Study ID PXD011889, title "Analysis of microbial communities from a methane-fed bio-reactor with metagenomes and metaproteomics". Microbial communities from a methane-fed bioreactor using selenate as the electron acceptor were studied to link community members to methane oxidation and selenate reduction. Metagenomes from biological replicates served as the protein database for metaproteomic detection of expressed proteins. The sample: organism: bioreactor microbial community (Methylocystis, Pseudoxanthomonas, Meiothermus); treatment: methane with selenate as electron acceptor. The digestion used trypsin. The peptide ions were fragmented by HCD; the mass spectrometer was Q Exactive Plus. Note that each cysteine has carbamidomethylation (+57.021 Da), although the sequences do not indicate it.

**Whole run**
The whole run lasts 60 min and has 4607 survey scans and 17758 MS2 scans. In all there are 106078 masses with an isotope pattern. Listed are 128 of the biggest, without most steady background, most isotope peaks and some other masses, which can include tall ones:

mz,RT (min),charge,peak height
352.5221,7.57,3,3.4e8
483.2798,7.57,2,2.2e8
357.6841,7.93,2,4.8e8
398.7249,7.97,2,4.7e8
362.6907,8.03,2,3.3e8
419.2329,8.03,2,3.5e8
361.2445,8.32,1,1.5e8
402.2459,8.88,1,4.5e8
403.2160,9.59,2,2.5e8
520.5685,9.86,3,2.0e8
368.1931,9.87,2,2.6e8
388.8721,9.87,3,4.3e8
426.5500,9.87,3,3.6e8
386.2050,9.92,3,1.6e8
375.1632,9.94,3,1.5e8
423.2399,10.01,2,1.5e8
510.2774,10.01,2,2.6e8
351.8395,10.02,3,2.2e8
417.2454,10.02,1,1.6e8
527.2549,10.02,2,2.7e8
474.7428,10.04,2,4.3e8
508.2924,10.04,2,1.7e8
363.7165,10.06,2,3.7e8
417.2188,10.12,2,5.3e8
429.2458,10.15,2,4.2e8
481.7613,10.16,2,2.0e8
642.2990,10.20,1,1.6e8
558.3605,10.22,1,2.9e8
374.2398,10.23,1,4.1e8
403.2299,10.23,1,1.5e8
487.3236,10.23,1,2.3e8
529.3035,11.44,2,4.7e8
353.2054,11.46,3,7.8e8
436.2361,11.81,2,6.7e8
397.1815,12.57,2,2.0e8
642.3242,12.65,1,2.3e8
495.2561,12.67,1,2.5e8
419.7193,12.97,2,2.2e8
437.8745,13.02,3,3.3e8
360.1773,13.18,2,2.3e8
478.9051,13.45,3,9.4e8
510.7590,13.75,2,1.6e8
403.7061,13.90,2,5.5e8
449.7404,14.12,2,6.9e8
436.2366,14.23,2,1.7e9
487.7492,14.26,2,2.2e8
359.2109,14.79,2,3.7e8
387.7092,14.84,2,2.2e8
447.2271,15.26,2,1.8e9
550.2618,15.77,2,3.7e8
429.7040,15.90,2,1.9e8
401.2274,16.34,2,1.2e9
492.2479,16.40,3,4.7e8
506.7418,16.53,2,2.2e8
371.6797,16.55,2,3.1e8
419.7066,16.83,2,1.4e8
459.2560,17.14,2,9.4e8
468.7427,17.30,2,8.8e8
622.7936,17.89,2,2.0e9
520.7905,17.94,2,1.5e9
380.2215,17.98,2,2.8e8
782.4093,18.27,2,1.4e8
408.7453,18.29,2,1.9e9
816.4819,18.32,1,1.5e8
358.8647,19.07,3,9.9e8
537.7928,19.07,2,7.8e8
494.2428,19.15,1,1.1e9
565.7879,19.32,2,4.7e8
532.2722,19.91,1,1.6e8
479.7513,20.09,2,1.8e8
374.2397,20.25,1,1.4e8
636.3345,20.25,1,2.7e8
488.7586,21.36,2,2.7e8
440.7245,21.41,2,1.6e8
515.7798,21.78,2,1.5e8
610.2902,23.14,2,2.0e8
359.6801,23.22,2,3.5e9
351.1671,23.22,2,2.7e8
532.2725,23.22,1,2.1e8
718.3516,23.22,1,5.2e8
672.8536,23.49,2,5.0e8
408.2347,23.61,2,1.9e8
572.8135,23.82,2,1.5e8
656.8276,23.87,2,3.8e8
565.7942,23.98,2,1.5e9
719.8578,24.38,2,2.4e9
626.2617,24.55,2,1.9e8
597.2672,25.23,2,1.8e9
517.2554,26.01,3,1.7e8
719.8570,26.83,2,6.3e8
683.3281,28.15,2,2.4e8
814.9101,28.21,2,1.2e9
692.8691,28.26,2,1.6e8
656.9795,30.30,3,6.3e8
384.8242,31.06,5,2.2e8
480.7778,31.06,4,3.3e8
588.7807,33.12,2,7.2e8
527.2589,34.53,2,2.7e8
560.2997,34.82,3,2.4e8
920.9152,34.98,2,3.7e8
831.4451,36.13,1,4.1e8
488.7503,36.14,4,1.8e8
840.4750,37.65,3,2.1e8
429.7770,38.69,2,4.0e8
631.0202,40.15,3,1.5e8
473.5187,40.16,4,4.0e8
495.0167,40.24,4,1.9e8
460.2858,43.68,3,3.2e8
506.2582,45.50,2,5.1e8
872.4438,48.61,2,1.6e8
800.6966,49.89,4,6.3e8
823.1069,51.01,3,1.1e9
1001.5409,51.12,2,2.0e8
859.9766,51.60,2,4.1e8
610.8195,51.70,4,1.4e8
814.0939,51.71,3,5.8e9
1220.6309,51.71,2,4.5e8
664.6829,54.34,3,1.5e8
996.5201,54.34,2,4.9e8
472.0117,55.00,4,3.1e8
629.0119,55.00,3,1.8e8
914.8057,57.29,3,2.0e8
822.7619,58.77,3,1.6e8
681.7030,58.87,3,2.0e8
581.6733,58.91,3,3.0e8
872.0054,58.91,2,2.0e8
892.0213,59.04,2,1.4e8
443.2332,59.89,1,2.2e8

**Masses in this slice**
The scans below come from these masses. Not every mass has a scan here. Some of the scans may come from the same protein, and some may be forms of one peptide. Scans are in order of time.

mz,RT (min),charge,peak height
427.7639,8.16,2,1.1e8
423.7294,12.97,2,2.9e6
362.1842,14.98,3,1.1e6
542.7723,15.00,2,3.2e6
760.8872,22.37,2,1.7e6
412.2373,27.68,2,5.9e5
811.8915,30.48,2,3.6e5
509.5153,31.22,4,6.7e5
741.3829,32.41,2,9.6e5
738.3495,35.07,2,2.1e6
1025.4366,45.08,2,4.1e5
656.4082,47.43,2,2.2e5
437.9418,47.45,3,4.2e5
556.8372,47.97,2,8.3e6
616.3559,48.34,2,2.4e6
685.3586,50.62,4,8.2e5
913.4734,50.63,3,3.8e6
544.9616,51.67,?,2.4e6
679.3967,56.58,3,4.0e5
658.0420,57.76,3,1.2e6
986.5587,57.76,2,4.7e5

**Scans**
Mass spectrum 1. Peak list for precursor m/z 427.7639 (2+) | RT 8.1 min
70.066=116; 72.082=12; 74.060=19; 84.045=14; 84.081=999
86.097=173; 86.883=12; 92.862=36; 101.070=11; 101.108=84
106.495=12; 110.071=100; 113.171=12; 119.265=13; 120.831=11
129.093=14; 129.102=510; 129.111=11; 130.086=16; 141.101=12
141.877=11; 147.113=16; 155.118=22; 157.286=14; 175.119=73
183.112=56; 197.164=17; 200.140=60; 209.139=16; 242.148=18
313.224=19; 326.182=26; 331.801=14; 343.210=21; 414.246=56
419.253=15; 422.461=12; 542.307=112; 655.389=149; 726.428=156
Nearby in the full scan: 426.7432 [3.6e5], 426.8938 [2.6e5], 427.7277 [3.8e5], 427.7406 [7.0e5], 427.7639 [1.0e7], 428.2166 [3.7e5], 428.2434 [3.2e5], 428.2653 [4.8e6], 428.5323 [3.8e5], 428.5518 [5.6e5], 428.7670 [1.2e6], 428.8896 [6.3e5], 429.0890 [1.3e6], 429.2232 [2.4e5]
Peptide matches:
* KAIQAPAR, firm
Annotation: 70.066 [Imm-P], 84.045 [Imm-Q-NH3], 84.081 [Imm-K-NH3], 86.097 [Imm-L/I], 101.070 [Imm-Q], 101.108 [a1], 175.119 [y1], 183.112 [b2-NH3], 200.140 [b2], 313.224 [b3], 326.182 [y3-NH3], 343.210 [y3], 414.246 [y4], 419.253 [precursor-NH3++], 542.307 [y5], 655.389 [y6], 726.428 [y7]

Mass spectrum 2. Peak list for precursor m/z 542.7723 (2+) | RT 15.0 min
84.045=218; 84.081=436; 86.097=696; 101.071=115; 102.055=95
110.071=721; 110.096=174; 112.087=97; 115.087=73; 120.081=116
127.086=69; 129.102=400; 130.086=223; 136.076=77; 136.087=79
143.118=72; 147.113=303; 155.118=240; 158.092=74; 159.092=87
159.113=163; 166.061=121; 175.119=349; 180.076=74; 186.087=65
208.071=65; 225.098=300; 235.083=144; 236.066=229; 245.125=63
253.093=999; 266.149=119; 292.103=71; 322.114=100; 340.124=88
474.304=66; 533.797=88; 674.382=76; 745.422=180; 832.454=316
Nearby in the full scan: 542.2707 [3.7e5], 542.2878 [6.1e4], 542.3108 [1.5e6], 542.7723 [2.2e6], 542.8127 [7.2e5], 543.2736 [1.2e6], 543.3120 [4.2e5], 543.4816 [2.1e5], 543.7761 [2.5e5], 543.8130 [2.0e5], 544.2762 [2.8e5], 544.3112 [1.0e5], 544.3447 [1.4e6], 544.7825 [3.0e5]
Peptide matches:
* DHSAAELVSR, firm
Annotation: 84.045 [Imm-E-H2O], 86.097 [Imm-L/I], 102.055 [Imm-E], 110.071 [Imm-H], 112.087 [Imm-R-NH3], 158.092 [y1-NH3], 175.119 [y1], 225.098 [a2], 235.083 [b2-H2O], 245.125 [y2-NH3], 253.093 [b2], 322.114 [b3-H2O], 340.124 [b3], 474.304 [y4], 674.382 [y6], 745.422 [y7], 832.454 [y8]

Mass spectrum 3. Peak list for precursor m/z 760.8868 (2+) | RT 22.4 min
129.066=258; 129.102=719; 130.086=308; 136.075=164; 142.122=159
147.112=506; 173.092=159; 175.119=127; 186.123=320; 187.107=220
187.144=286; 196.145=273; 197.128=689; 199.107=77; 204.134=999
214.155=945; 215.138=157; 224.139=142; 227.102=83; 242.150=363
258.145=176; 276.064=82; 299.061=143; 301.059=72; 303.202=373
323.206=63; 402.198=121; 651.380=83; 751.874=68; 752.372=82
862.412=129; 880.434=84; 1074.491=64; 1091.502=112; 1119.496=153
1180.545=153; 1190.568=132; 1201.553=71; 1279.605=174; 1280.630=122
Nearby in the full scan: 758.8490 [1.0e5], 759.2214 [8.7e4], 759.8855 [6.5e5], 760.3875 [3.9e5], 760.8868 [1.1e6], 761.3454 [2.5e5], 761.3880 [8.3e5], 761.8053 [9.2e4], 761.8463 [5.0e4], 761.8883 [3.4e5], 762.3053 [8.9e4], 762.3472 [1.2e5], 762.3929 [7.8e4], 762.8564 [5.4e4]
Peptide matches:
* QIVDNAGGDGAVVVGK with a sodium ion in place of a proton (+21.982 Da); the site is not settled, tentative
Annotation: 129.066 [int. AG], 129.102 [y1-H2O], 130.086 [y1-NH3], 147.112 [y1], 186.123 [y2-H2O], 187.107 [y2-NH3], 204.134 [y2], 214.155 [a2], 224.139 [b2-H2O], 242.150 [b2], 303.202 [y3], 323.206 [b3-H2O], 751.874 [precursor-H2O++], 752.372 [precursor-NH3++], 880.434 [y10], 1091.502 [a12], 1119.496 [b12], 1180.545 [y13], 1201.553 [b13-NH3], 1279.605 [y14]

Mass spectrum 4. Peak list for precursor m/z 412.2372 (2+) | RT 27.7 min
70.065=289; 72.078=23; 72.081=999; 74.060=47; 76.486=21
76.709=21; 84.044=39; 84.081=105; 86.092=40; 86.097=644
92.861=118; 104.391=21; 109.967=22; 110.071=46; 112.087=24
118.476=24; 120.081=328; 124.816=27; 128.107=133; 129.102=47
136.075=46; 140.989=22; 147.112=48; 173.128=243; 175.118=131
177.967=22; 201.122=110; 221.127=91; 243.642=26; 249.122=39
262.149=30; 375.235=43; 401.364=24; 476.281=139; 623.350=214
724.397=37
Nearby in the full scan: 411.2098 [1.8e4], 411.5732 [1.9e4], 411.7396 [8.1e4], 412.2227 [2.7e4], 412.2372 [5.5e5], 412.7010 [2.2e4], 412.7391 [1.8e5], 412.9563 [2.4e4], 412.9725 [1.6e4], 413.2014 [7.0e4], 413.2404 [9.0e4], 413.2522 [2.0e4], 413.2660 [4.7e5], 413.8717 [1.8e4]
Peptide matches:
* VTFTLSR, firm
Annotation: 72.081 [Imm-V], 74.060 [Imm-T], 86.097 [Imm-L/I], 112.087 [Imm-R-NH3], 120.081 [Imm-F], 173.128 [a2], 175.118 [y1], 201.122 [b2], 221.127 [int. TF-CO], 249.122 [int. TF], 262.149 [y2], 375.235 [y3], 476.281 [y4], 623.350 [y5], 724.397 [y6]

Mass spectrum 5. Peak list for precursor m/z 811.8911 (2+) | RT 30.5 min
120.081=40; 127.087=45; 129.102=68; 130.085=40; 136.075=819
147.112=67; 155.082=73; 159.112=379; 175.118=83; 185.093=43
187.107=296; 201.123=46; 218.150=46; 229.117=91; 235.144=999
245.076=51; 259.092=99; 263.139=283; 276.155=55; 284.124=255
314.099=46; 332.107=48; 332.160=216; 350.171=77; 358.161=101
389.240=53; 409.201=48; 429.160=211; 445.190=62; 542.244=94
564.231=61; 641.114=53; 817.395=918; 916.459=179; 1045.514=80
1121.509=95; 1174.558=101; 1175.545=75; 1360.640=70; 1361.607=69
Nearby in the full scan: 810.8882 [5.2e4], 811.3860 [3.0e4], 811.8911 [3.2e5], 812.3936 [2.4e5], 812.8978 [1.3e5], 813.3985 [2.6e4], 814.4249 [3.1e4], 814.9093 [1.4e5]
Peptide matches:
* YVSVEEVSPEDLEK, firm
Annotation: 129.102 [y1-H2O], 130.085 [y1-NH3], 136.075 [Imm-Y], 147.112 [y1], 159.112 [int. VS-CO], 185.093 [int. SP], 187.107 [int. VS], 201.123 [int. VE-CO], 229.117 [int. VE], 235.144 [a2], 245.076 [int. ED], 259.092 [int. EE], 263.139 [b2], 276.155 [y2], 332.160 [b3-H2O], 350.171 [b3], 358.161 [int. VEE], 389.240 [y3], 409.201 [y7++], 429.160 [int. SPED], 445.190 [int. SVEE], 817.395 [y7], 916.459 [y8], 1045.514 [y9], 1174.558 [y10], 1360.640 [y12]

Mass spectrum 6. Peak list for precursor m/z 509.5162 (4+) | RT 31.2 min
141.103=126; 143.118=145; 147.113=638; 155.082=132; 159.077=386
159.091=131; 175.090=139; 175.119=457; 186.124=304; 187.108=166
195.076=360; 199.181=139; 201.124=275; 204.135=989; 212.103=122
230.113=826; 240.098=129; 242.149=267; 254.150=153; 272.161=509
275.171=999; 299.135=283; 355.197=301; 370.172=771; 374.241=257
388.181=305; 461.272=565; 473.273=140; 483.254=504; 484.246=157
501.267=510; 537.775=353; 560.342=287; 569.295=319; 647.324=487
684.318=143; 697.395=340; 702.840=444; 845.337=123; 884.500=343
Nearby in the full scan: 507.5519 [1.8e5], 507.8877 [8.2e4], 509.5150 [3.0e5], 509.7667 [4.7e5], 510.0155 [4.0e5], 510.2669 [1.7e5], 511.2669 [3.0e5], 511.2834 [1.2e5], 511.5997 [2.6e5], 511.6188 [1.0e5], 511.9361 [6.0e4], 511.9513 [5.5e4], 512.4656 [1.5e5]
Peptide matches:
* TQSALLQAMQEHHVSVAGK, firm
Annotation: 147.113 [y1], 159.077 [int. SA], 186.124 [y2-H2O], 187.108 [y2-NH3], 204.135 [y2], 212.103 [b2-H2O], 230.113 [b2], 242.149 [int. LQ], 272.161 [y6-NH3++], 275.171 [y3], 299.135 [b3-H2O], 370.172 [b4-H2O], 374.241 [y4], 388.181 [b4], 461.272 [y5], 473.273 [a5], 483.254 [b5-H2O], 484.246 [b5-NH3], 501.267 [b5], 537.775 [y10-NH3++], 560.342 [y6], 647.324 [y12++], 697.395 [y7], 702.840 [y13-NH3++]

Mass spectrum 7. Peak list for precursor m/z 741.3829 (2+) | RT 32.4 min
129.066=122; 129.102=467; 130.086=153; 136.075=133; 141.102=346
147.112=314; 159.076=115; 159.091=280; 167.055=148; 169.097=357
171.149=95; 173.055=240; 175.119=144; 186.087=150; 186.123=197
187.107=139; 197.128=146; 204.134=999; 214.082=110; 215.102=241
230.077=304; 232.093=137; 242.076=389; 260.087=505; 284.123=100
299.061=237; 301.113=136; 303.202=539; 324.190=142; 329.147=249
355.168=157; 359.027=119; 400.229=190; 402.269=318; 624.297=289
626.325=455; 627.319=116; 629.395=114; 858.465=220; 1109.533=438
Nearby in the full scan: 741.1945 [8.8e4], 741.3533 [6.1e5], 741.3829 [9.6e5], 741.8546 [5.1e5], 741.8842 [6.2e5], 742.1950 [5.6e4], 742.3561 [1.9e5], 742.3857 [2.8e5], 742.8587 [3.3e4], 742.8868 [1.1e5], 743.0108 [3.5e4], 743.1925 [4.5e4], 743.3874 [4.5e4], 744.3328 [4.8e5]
Peptide matches:
* [Gln->pyro-Glu]-QIVDNAGGDGAVVVGK, good
Annotation: 129.102 [y1-H2O], 130.086 [y1-NH3], 147.112 [y1], 186.087 [int. AGG], 186.123 [y2-H2O], 187.107 [y2-NH3], 197.128 [a2], 204.134 [y2], 230.077 [int. GGD], 301.113 [int. DNA], 303.202 [y3], 324.190 [b3], 329.147 [int. VDN], 402.269 [y4], 624.297 [b6], 629.395 [y7], 858.465 [y10]

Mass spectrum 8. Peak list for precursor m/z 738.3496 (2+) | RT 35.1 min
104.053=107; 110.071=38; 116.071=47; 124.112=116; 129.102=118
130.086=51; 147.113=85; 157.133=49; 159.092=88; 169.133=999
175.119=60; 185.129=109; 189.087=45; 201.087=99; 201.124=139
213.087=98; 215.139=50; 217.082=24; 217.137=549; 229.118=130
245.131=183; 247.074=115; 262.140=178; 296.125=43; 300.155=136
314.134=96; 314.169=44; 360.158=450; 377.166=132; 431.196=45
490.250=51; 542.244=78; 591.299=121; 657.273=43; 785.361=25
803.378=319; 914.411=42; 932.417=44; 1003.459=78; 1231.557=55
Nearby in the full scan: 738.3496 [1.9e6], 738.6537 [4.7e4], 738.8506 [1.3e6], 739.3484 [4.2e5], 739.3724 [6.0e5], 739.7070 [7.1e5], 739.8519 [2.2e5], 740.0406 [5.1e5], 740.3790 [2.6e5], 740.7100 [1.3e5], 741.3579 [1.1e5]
Peptide matches:
* LMDLAEPDTLDDK, firm
Annotation: 104.053 [Imm-M], 129.102 [y1-H2O], 130.086 [y1-NH3], 147.113 [y1], 157.133 [int. LA-CO], 185.129 [int. LA], 189.087 [int. DT-CO], 201.087 [int. AE], 201.124 [int. DL-CO], 213.087 [int. PD], 215.139 [int. TL], 217.082 [int. DT], 217.137 [a2], 229.118 [int. DL], 245.131 [b2], 247.074 [int. MD], 262.140 [y2], 296.125 [int. PDT-H2O], 300.155 [int. DLA], 314.134 [int. PDT], 314.169 [int. LAE], 360.158 [b3], 377.166 [y3], 431.196 [int. MDLA], 490.250 [y4], 542.244 [int. PDTLD], 591.299 [y5], 657.273 [int. PDTLDD], 785.361 [y7-H2O], 803.378 [y7], 914.411 [y8-H2O], 932.417 [y8], 1003.459 [y9], 1231.557 [y11]

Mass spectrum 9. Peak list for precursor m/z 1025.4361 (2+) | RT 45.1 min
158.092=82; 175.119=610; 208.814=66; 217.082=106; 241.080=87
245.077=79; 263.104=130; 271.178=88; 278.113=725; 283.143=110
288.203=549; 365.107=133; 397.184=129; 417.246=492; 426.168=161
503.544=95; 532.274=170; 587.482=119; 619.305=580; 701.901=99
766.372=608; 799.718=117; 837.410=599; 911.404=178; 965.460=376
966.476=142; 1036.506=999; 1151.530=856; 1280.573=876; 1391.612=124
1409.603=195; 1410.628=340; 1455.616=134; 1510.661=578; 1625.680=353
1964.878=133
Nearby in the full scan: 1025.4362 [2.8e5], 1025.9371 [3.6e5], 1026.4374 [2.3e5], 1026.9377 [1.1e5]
Peptide matches:
* GGYFDTEEDAQAFSDELR, firm
Annotation: 158.092 [y1-NH3], 175.119 [y1], 217.082 [int. DT], 245.077 [int. ED], 263.104 [int. FD], 271.178 [y2-NH3], 278.113 [b3], 288.203 [y2], 417.246 [y3], 426.168 [int. YFD], 532.274 [y4], 619.305 [y5], 766.372 [y6], 837.410 [y7], 965.460 [y8], 1036.506 [y9], 1151.530 [y10], 1280.573 [y11], 1391.612 [y12-H2O], 1409.603 [y12], 1510.661 [y13], 1625.680 [y14]

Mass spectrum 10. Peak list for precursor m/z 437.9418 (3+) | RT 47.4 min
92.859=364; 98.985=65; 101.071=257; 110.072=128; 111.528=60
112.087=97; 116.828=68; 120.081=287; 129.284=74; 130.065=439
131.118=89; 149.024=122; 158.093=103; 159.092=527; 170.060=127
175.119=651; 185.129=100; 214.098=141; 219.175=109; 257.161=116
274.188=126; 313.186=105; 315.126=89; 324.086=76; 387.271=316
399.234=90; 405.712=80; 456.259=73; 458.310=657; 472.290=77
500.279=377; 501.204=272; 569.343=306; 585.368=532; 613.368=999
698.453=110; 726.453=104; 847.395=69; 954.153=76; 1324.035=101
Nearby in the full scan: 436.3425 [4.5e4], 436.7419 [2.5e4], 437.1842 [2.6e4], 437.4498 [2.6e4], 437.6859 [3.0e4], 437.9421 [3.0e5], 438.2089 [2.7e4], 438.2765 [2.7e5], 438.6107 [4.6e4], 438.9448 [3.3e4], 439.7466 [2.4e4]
Peptide matches:
* RLETLLQALVR, firm
Annotation: 101.071 [Imm-Q], 112.087 [Imm-R-NH3], 158.093 [y1-NH3], 175.119 [y1], 185.129 [int. AL], 257.161 [y2-NH3], 274.188 [y2], 313.186 [int. LQA], 387.271 [y3], 399.234 [b3], 458.310 [y4], 472.290 [a4], 500.279 [b4], 585.368 [a5], 613.368 [b5], 698.453 [a6], 726.453 [b6]

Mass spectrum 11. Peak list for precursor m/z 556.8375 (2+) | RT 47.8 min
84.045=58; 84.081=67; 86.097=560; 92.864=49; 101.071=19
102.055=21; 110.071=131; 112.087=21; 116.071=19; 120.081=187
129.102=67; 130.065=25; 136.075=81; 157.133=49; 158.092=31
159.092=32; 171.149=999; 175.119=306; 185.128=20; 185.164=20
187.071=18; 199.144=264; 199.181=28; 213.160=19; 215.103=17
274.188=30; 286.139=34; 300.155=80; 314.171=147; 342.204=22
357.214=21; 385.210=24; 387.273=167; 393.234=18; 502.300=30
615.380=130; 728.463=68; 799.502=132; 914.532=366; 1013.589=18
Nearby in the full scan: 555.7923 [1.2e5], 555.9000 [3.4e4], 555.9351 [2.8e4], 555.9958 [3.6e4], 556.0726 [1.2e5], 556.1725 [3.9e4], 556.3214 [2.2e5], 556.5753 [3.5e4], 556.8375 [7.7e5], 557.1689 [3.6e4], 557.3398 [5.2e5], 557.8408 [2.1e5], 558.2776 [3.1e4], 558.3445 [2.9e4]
Peptide matches:
* VVDAILDLVR, firm
Annotation: 86.097 [Imm-L/I], 112.087 [Imm-R-NH3], 157.133 [int. AI-CO], 158.092 [y1-NH3], 171.149 [a2], 175.119 [y1], 185.128 [int. AI], 185.164 [int. LV-CO], 187.071 [int. DA], 199.144 [b2], 213.160 [int. LV], 215.103 [int. VD], 274.188 [y2], 286.139 [int. VDA], 300.155 [int. DAI], 314.171 [b3], 342.204 [int. ILD], 357.214 [a4], 385.210 [b4], 387.273 [y3], 502.300 [y4], 615.380 [y5], 728.463 [y6], 799.502 [y7], 914.532 [y8], 1013.589 [y9]

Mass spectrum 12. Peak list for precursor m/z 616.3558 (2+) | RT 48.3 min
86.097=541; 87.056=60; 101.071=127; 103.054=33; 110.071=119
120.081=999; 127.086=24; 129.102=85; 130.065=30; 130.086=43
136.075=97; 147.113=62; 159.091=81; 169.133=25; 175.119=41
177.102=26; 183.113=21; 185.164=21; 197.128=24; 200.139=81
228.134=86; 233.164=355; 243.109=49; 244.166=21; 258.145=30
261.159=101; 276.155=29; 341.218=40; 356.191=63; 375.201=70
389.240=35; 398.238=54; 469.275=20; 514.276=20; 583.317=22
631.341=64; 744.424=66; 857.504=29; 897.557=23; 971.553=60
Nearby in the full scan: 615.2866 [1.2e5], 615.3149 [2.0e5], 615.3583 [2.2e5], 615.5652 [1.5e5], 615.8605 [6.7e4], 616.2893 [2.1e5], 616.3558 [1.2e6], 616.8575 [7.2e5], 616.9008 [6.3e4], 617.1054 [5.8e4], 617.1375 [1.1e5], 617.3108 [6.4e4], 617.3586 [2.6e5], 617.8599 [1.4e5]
Peptide matches:
* FLNLLNQLEK, firm
Annotation: 86.097 [Imm-L/I], 87.056 [Imm-N], 101.071 [Imm-Q], 120.081 [Imm-F], 129.102 [y1-H2O], 130.086 [y1-NH3], 147.113 [y1], 200.139 [int. LN-CO], 228.134 [int. LN], 233.164 [a2], 243.109 [int. NQ], 258.145 [y2-H2O], 261.159 [b2], 276.155 [y2], 341.218 [int. LNL], 356.191 [int. LNQ], 375.201 [b3], 389.240 [y3], 469.275 [int. LLNQ], 631.341 [y5], 744.424 [y6], 857.504 [y7], 971.553 [y8]

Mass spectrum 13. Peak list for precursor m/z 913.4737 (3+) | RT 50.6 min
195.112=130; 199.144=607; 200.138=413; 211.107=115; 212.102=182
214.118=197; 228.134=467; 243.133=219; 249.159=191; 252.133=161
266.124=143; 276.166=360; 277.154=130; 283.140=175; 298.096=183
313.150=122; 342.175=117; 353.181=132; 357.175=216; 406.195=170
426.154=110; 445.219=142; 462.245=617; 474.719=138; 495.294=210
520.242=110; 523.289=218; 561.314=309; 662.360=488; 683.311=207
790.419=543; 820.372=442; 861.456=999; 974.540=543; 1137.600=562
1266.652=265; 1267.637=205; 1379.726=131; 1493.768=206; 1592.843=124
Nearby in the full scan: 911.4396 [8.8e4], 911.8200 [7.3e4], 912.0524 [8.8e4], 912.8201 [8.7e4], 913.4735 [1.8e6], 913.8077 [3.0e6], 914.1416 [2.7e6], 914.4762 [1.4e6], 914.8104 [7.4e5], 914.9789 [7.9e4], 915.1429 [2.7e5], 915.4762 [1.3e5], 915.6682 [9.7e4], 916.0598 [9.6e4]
Peptide matches:
* VVPPGTGICHQVNLEYLAQTVWTR, firm
Annotation: 195.112 [int. PP], 199.144 [b2], 200.138 [int. QV-CO], 214.118 [int. VN], 228.134 [int. QV], 243.133 [int. LE], 249.159 [int. YL-CO], 252.133 [int. PPG], 266.124 [int. HQ], 276.166 [y2], 277.154 [int. YL], 298.096 [int. CH], 313.150 [int. PGTG], 342.175 [int. QVN], 353.181 [int. PPGT], 357.175 [int. NLE], 406.195 [int. LEY], 426.154 [int. CHQ], 445.219 [y3-NH3], 462.245 [y3], 520.242 [int. NLEY], 523.289 [int. PPGTGI], 561.314 [y4], 662.360 [y5], 790.419 [y6], 861.456 [y7], 974.540 [y8], 1137.600 [y9], 1266.652 [y10], 1379.726 [y11], 1493.768 [y12], 1592.843 [y13]

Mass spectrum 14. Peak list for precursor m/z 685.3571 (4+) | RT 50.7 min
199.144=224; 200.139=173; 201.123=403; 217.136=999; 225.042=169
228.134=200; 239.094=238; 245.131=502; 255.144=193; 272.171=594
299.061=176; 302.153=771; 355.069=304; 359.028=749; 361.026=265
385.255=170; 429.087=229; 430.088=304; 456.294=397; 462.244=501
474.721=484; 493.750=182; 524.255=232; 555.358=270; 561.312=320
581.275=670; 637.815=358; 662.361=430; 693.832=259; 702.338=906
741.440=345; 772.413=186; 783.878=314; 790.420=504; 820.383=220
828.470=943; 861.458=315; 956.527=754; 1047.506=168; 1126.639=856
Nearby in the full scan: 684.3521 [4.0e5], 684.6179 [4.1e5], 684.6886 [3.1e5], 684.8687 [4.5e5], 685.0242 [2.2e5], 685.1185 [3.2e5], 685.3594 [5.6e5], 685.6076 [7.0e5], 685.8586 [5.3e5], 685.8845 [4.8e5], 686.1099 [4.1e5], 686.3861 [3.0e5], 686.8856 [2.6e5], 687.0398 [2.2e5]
The same neutral mass as scan 13, in a different charge state and at about the same time. Shared peaks include scan 13's b2, y3, y4, y5, y6 and y7.
Peptide matches:
* VVPPGTGICHQVNLEYLAQTVWTR, good
Annotation: 199.144 [b2], 462.244 [y3], 561.312 [y4], 662.361 [y5], 772.413 [y6-H2O], 790.420 [y6], 861.458 [y7], 956.527 [y8-H2O]

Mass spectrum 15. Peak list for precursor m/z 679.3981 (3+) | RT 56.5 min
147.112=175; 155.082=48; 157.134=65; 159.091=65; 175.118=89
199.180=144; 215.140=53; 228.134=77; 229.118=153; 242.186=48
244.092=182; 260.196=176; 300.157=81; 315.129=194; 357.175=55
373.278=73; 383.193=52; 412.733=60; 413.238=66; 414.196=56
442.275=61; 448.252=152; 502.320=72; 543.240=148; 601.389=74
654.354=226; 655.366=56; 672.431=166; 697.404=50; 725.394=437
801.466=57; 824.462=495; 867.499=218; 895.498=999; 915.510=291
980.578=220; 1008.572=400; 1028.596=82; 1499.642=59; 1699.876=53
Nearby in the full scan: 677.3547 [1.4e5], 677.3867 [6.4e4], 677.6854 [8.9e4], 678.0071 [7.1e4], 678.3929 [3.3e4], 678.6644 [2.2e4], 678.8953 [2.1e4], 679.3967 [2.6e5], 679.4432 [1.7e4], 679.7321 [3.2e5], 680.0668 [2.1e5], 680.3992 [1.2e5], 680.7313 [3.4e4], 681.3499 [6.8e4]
Peptide matches:
* ATLRPDAVAILNEAVEILK, firm
Annotation: 147.112 [y1], 155.082 [b2-H2O], 215.140 [int. TL], 228.134 [int. LN], 229.118 [int. VE], 242.186 [y2-H2O], 244.092 [int. NE], 260.196 [y2], 300.157 [int. EAV], 315.129 [int. NEA], 357.175 [int. LNE], 373.278 [y3], 383.193 [int. PDAV], 412.733 [b8++], 413.238 [int. AVEI], 414.196 [int. NEAV], 442.275 [b4], 448.252 [b9++], 502.320 [y4], 601.389 [y5], 654.354 [b6], 672.431 [y6], 725.394 [b7], 801.466 [y7], 824.462 [b8], 867.499 [y16-NH3++], 895.498 [b9], 915.510 [y8], 980.578 [a10], 1008.572 [b10], 1028.596 [y9]

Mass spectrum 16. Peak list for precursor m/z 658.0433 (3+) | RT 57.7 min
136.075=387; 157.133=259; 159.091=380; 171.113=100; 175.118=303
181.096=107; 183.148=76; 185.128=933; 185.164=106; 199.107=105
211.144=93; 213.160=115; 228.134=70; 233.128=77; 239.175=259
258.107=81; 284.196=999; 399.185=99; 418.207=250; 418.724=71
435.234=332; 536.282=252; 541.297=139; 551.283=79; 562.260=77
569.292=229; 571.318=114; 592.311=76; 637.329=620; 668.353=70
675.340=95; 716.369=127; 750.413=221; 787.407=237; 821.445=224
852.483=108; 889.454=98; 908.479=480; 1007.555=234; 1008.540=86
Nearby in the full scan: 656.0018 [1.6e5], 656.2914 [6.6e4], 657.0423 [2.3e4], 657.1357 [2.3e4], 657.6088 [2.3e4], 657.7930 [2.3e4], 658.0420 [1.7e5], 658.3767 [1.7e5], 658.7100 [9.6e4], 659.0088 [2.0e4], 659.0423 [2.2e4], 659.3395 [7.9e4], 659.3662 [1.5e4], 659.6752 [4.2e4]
Peptide matches:
* IAVIPTAEGIVSALTTPYR, firm
Annotation: 136.075 [Imm-Y], 157.133 [a2], 171.113 [int. AV], 175.118 [y1], 181.096 [int. PT-H2O], 183.148 [int. IP-CO], 185.128 [b2], 185.164 [int. VI-CO], 199.107 [int. PT], 211.144 [int. IP], 213.160 [int. VI], 258.107 [int. AEG], 284.196 [b3], 399.185 [int. PTAE], 418.207 [y3-NH3], 435.234 [y3], 536.282 [y4], 569.292 [int. PTAEGI], 637.329 [y5], 750.413 [y6], 821.445 [y7], 852.483 [b9], 908.479 [y8], 1007.555 [y9]

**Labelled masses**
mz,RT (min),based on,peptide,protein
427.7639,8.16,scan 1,KAIQAPAR,groL
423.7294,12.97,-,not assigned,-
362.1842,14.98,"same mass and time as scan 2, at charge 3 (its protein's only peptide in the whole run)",DHSAAELVSR,HTH marR-type domain-containing protein (A0A9W6LUD8) (rests on one peptide)
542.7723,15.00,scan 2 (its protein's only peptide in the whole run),DHSAAELVSR,HTH marR-type domain-containing protein (A0A9W6LUD8) (rests on one peptide)
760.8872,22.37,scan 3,"QIVDNAGGDGAVVVGK plus a sodium ion in place of a proton (+21.982 Da), site not determined (only a guess)","groL, if the peptide is right"
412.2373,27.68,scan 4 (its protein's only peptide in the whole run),VTFTLSR,Copper-binding protein (A0A3G8MDG1) (rests on one peptide)
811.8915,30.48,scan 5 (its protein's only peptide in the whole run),YVSVEEVSPEDLEK,tsf (rests on one peptide)
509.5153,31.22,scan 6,TQSALLQAMQEHHVSVAGK,ATPase (A0A9W6GUE3)
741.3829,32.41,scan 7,[Gln->pyro-Glu]-QIVDNAGGDGAVVVGK,groL
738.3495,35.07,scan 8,LMDLAEPDTLDDK,purA
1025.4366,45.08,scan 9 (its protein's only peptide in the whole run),GGYFDTEEDAQAFSDELR,nrdJ (rests on one peptide)
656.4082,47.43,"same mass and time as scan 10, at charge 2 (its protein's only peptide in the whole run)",RLETLLQALVR,Rrf2 family transcriptional regulator (A0A9W6LSW2) (rests on one peptide)
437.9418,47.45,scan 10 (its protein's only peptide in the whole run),RLETLLQALVR,Rrf2 family transcriptional regulator (A0A9W6LSW2) (rests on one peptide)
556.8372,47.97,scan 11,VVDAILDLVR,ATPase (A0A9W6GUE3)
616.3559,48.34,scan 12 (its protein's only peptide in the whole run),FLNLLNQLEK,Anti-sigma factor NepR domain-containing protein (A0A9W6GQP8) (rests on one peptide)
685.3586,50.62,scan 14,VVPPGTGICHQVNLEYLAQTVWTR,Aconitate hydratase (A0A9W6LQC5)
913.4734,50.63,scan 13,VVPPGTGICHQVNLEYLAQTVWTR,Aconitate hydratase (A0A9W6LQC5)
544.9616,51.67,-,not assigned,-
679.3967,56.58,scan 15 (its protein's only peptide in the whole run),ATLRPDAVAILNEAVEILK,OmpA family protein (A0A4Q8M665) (rests on one peptide)
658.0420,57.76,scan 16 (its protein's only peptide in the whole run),IAVIPTAEGIVSALTTPYR,LysR family transcriptional regulator (A0A9W6GSG7) (rests on one peptide)
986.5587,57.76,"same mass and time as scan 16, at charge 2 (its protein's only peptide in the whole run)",IAVIPTAEGIVSALTTPYR,LysR family transcriptional regulator (A0A9W6GSG7) (rests on one peptide)

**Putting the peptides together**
- Scans 1 and 7: 2 peptides of Chaperonin GroEL (groL, A0ABX6EJM1, Methylocystis rosea). These scans cover residues 445-468 of its 545 residues. Scan 3 may belong here too.
- Scans 6 and 11: 2 peptides of ATPase (LMG27198_22440, A0A9W6GUE3, Methylocystis echinoides). These scans cover residues 135-153 and 240-249 of its 333 residues.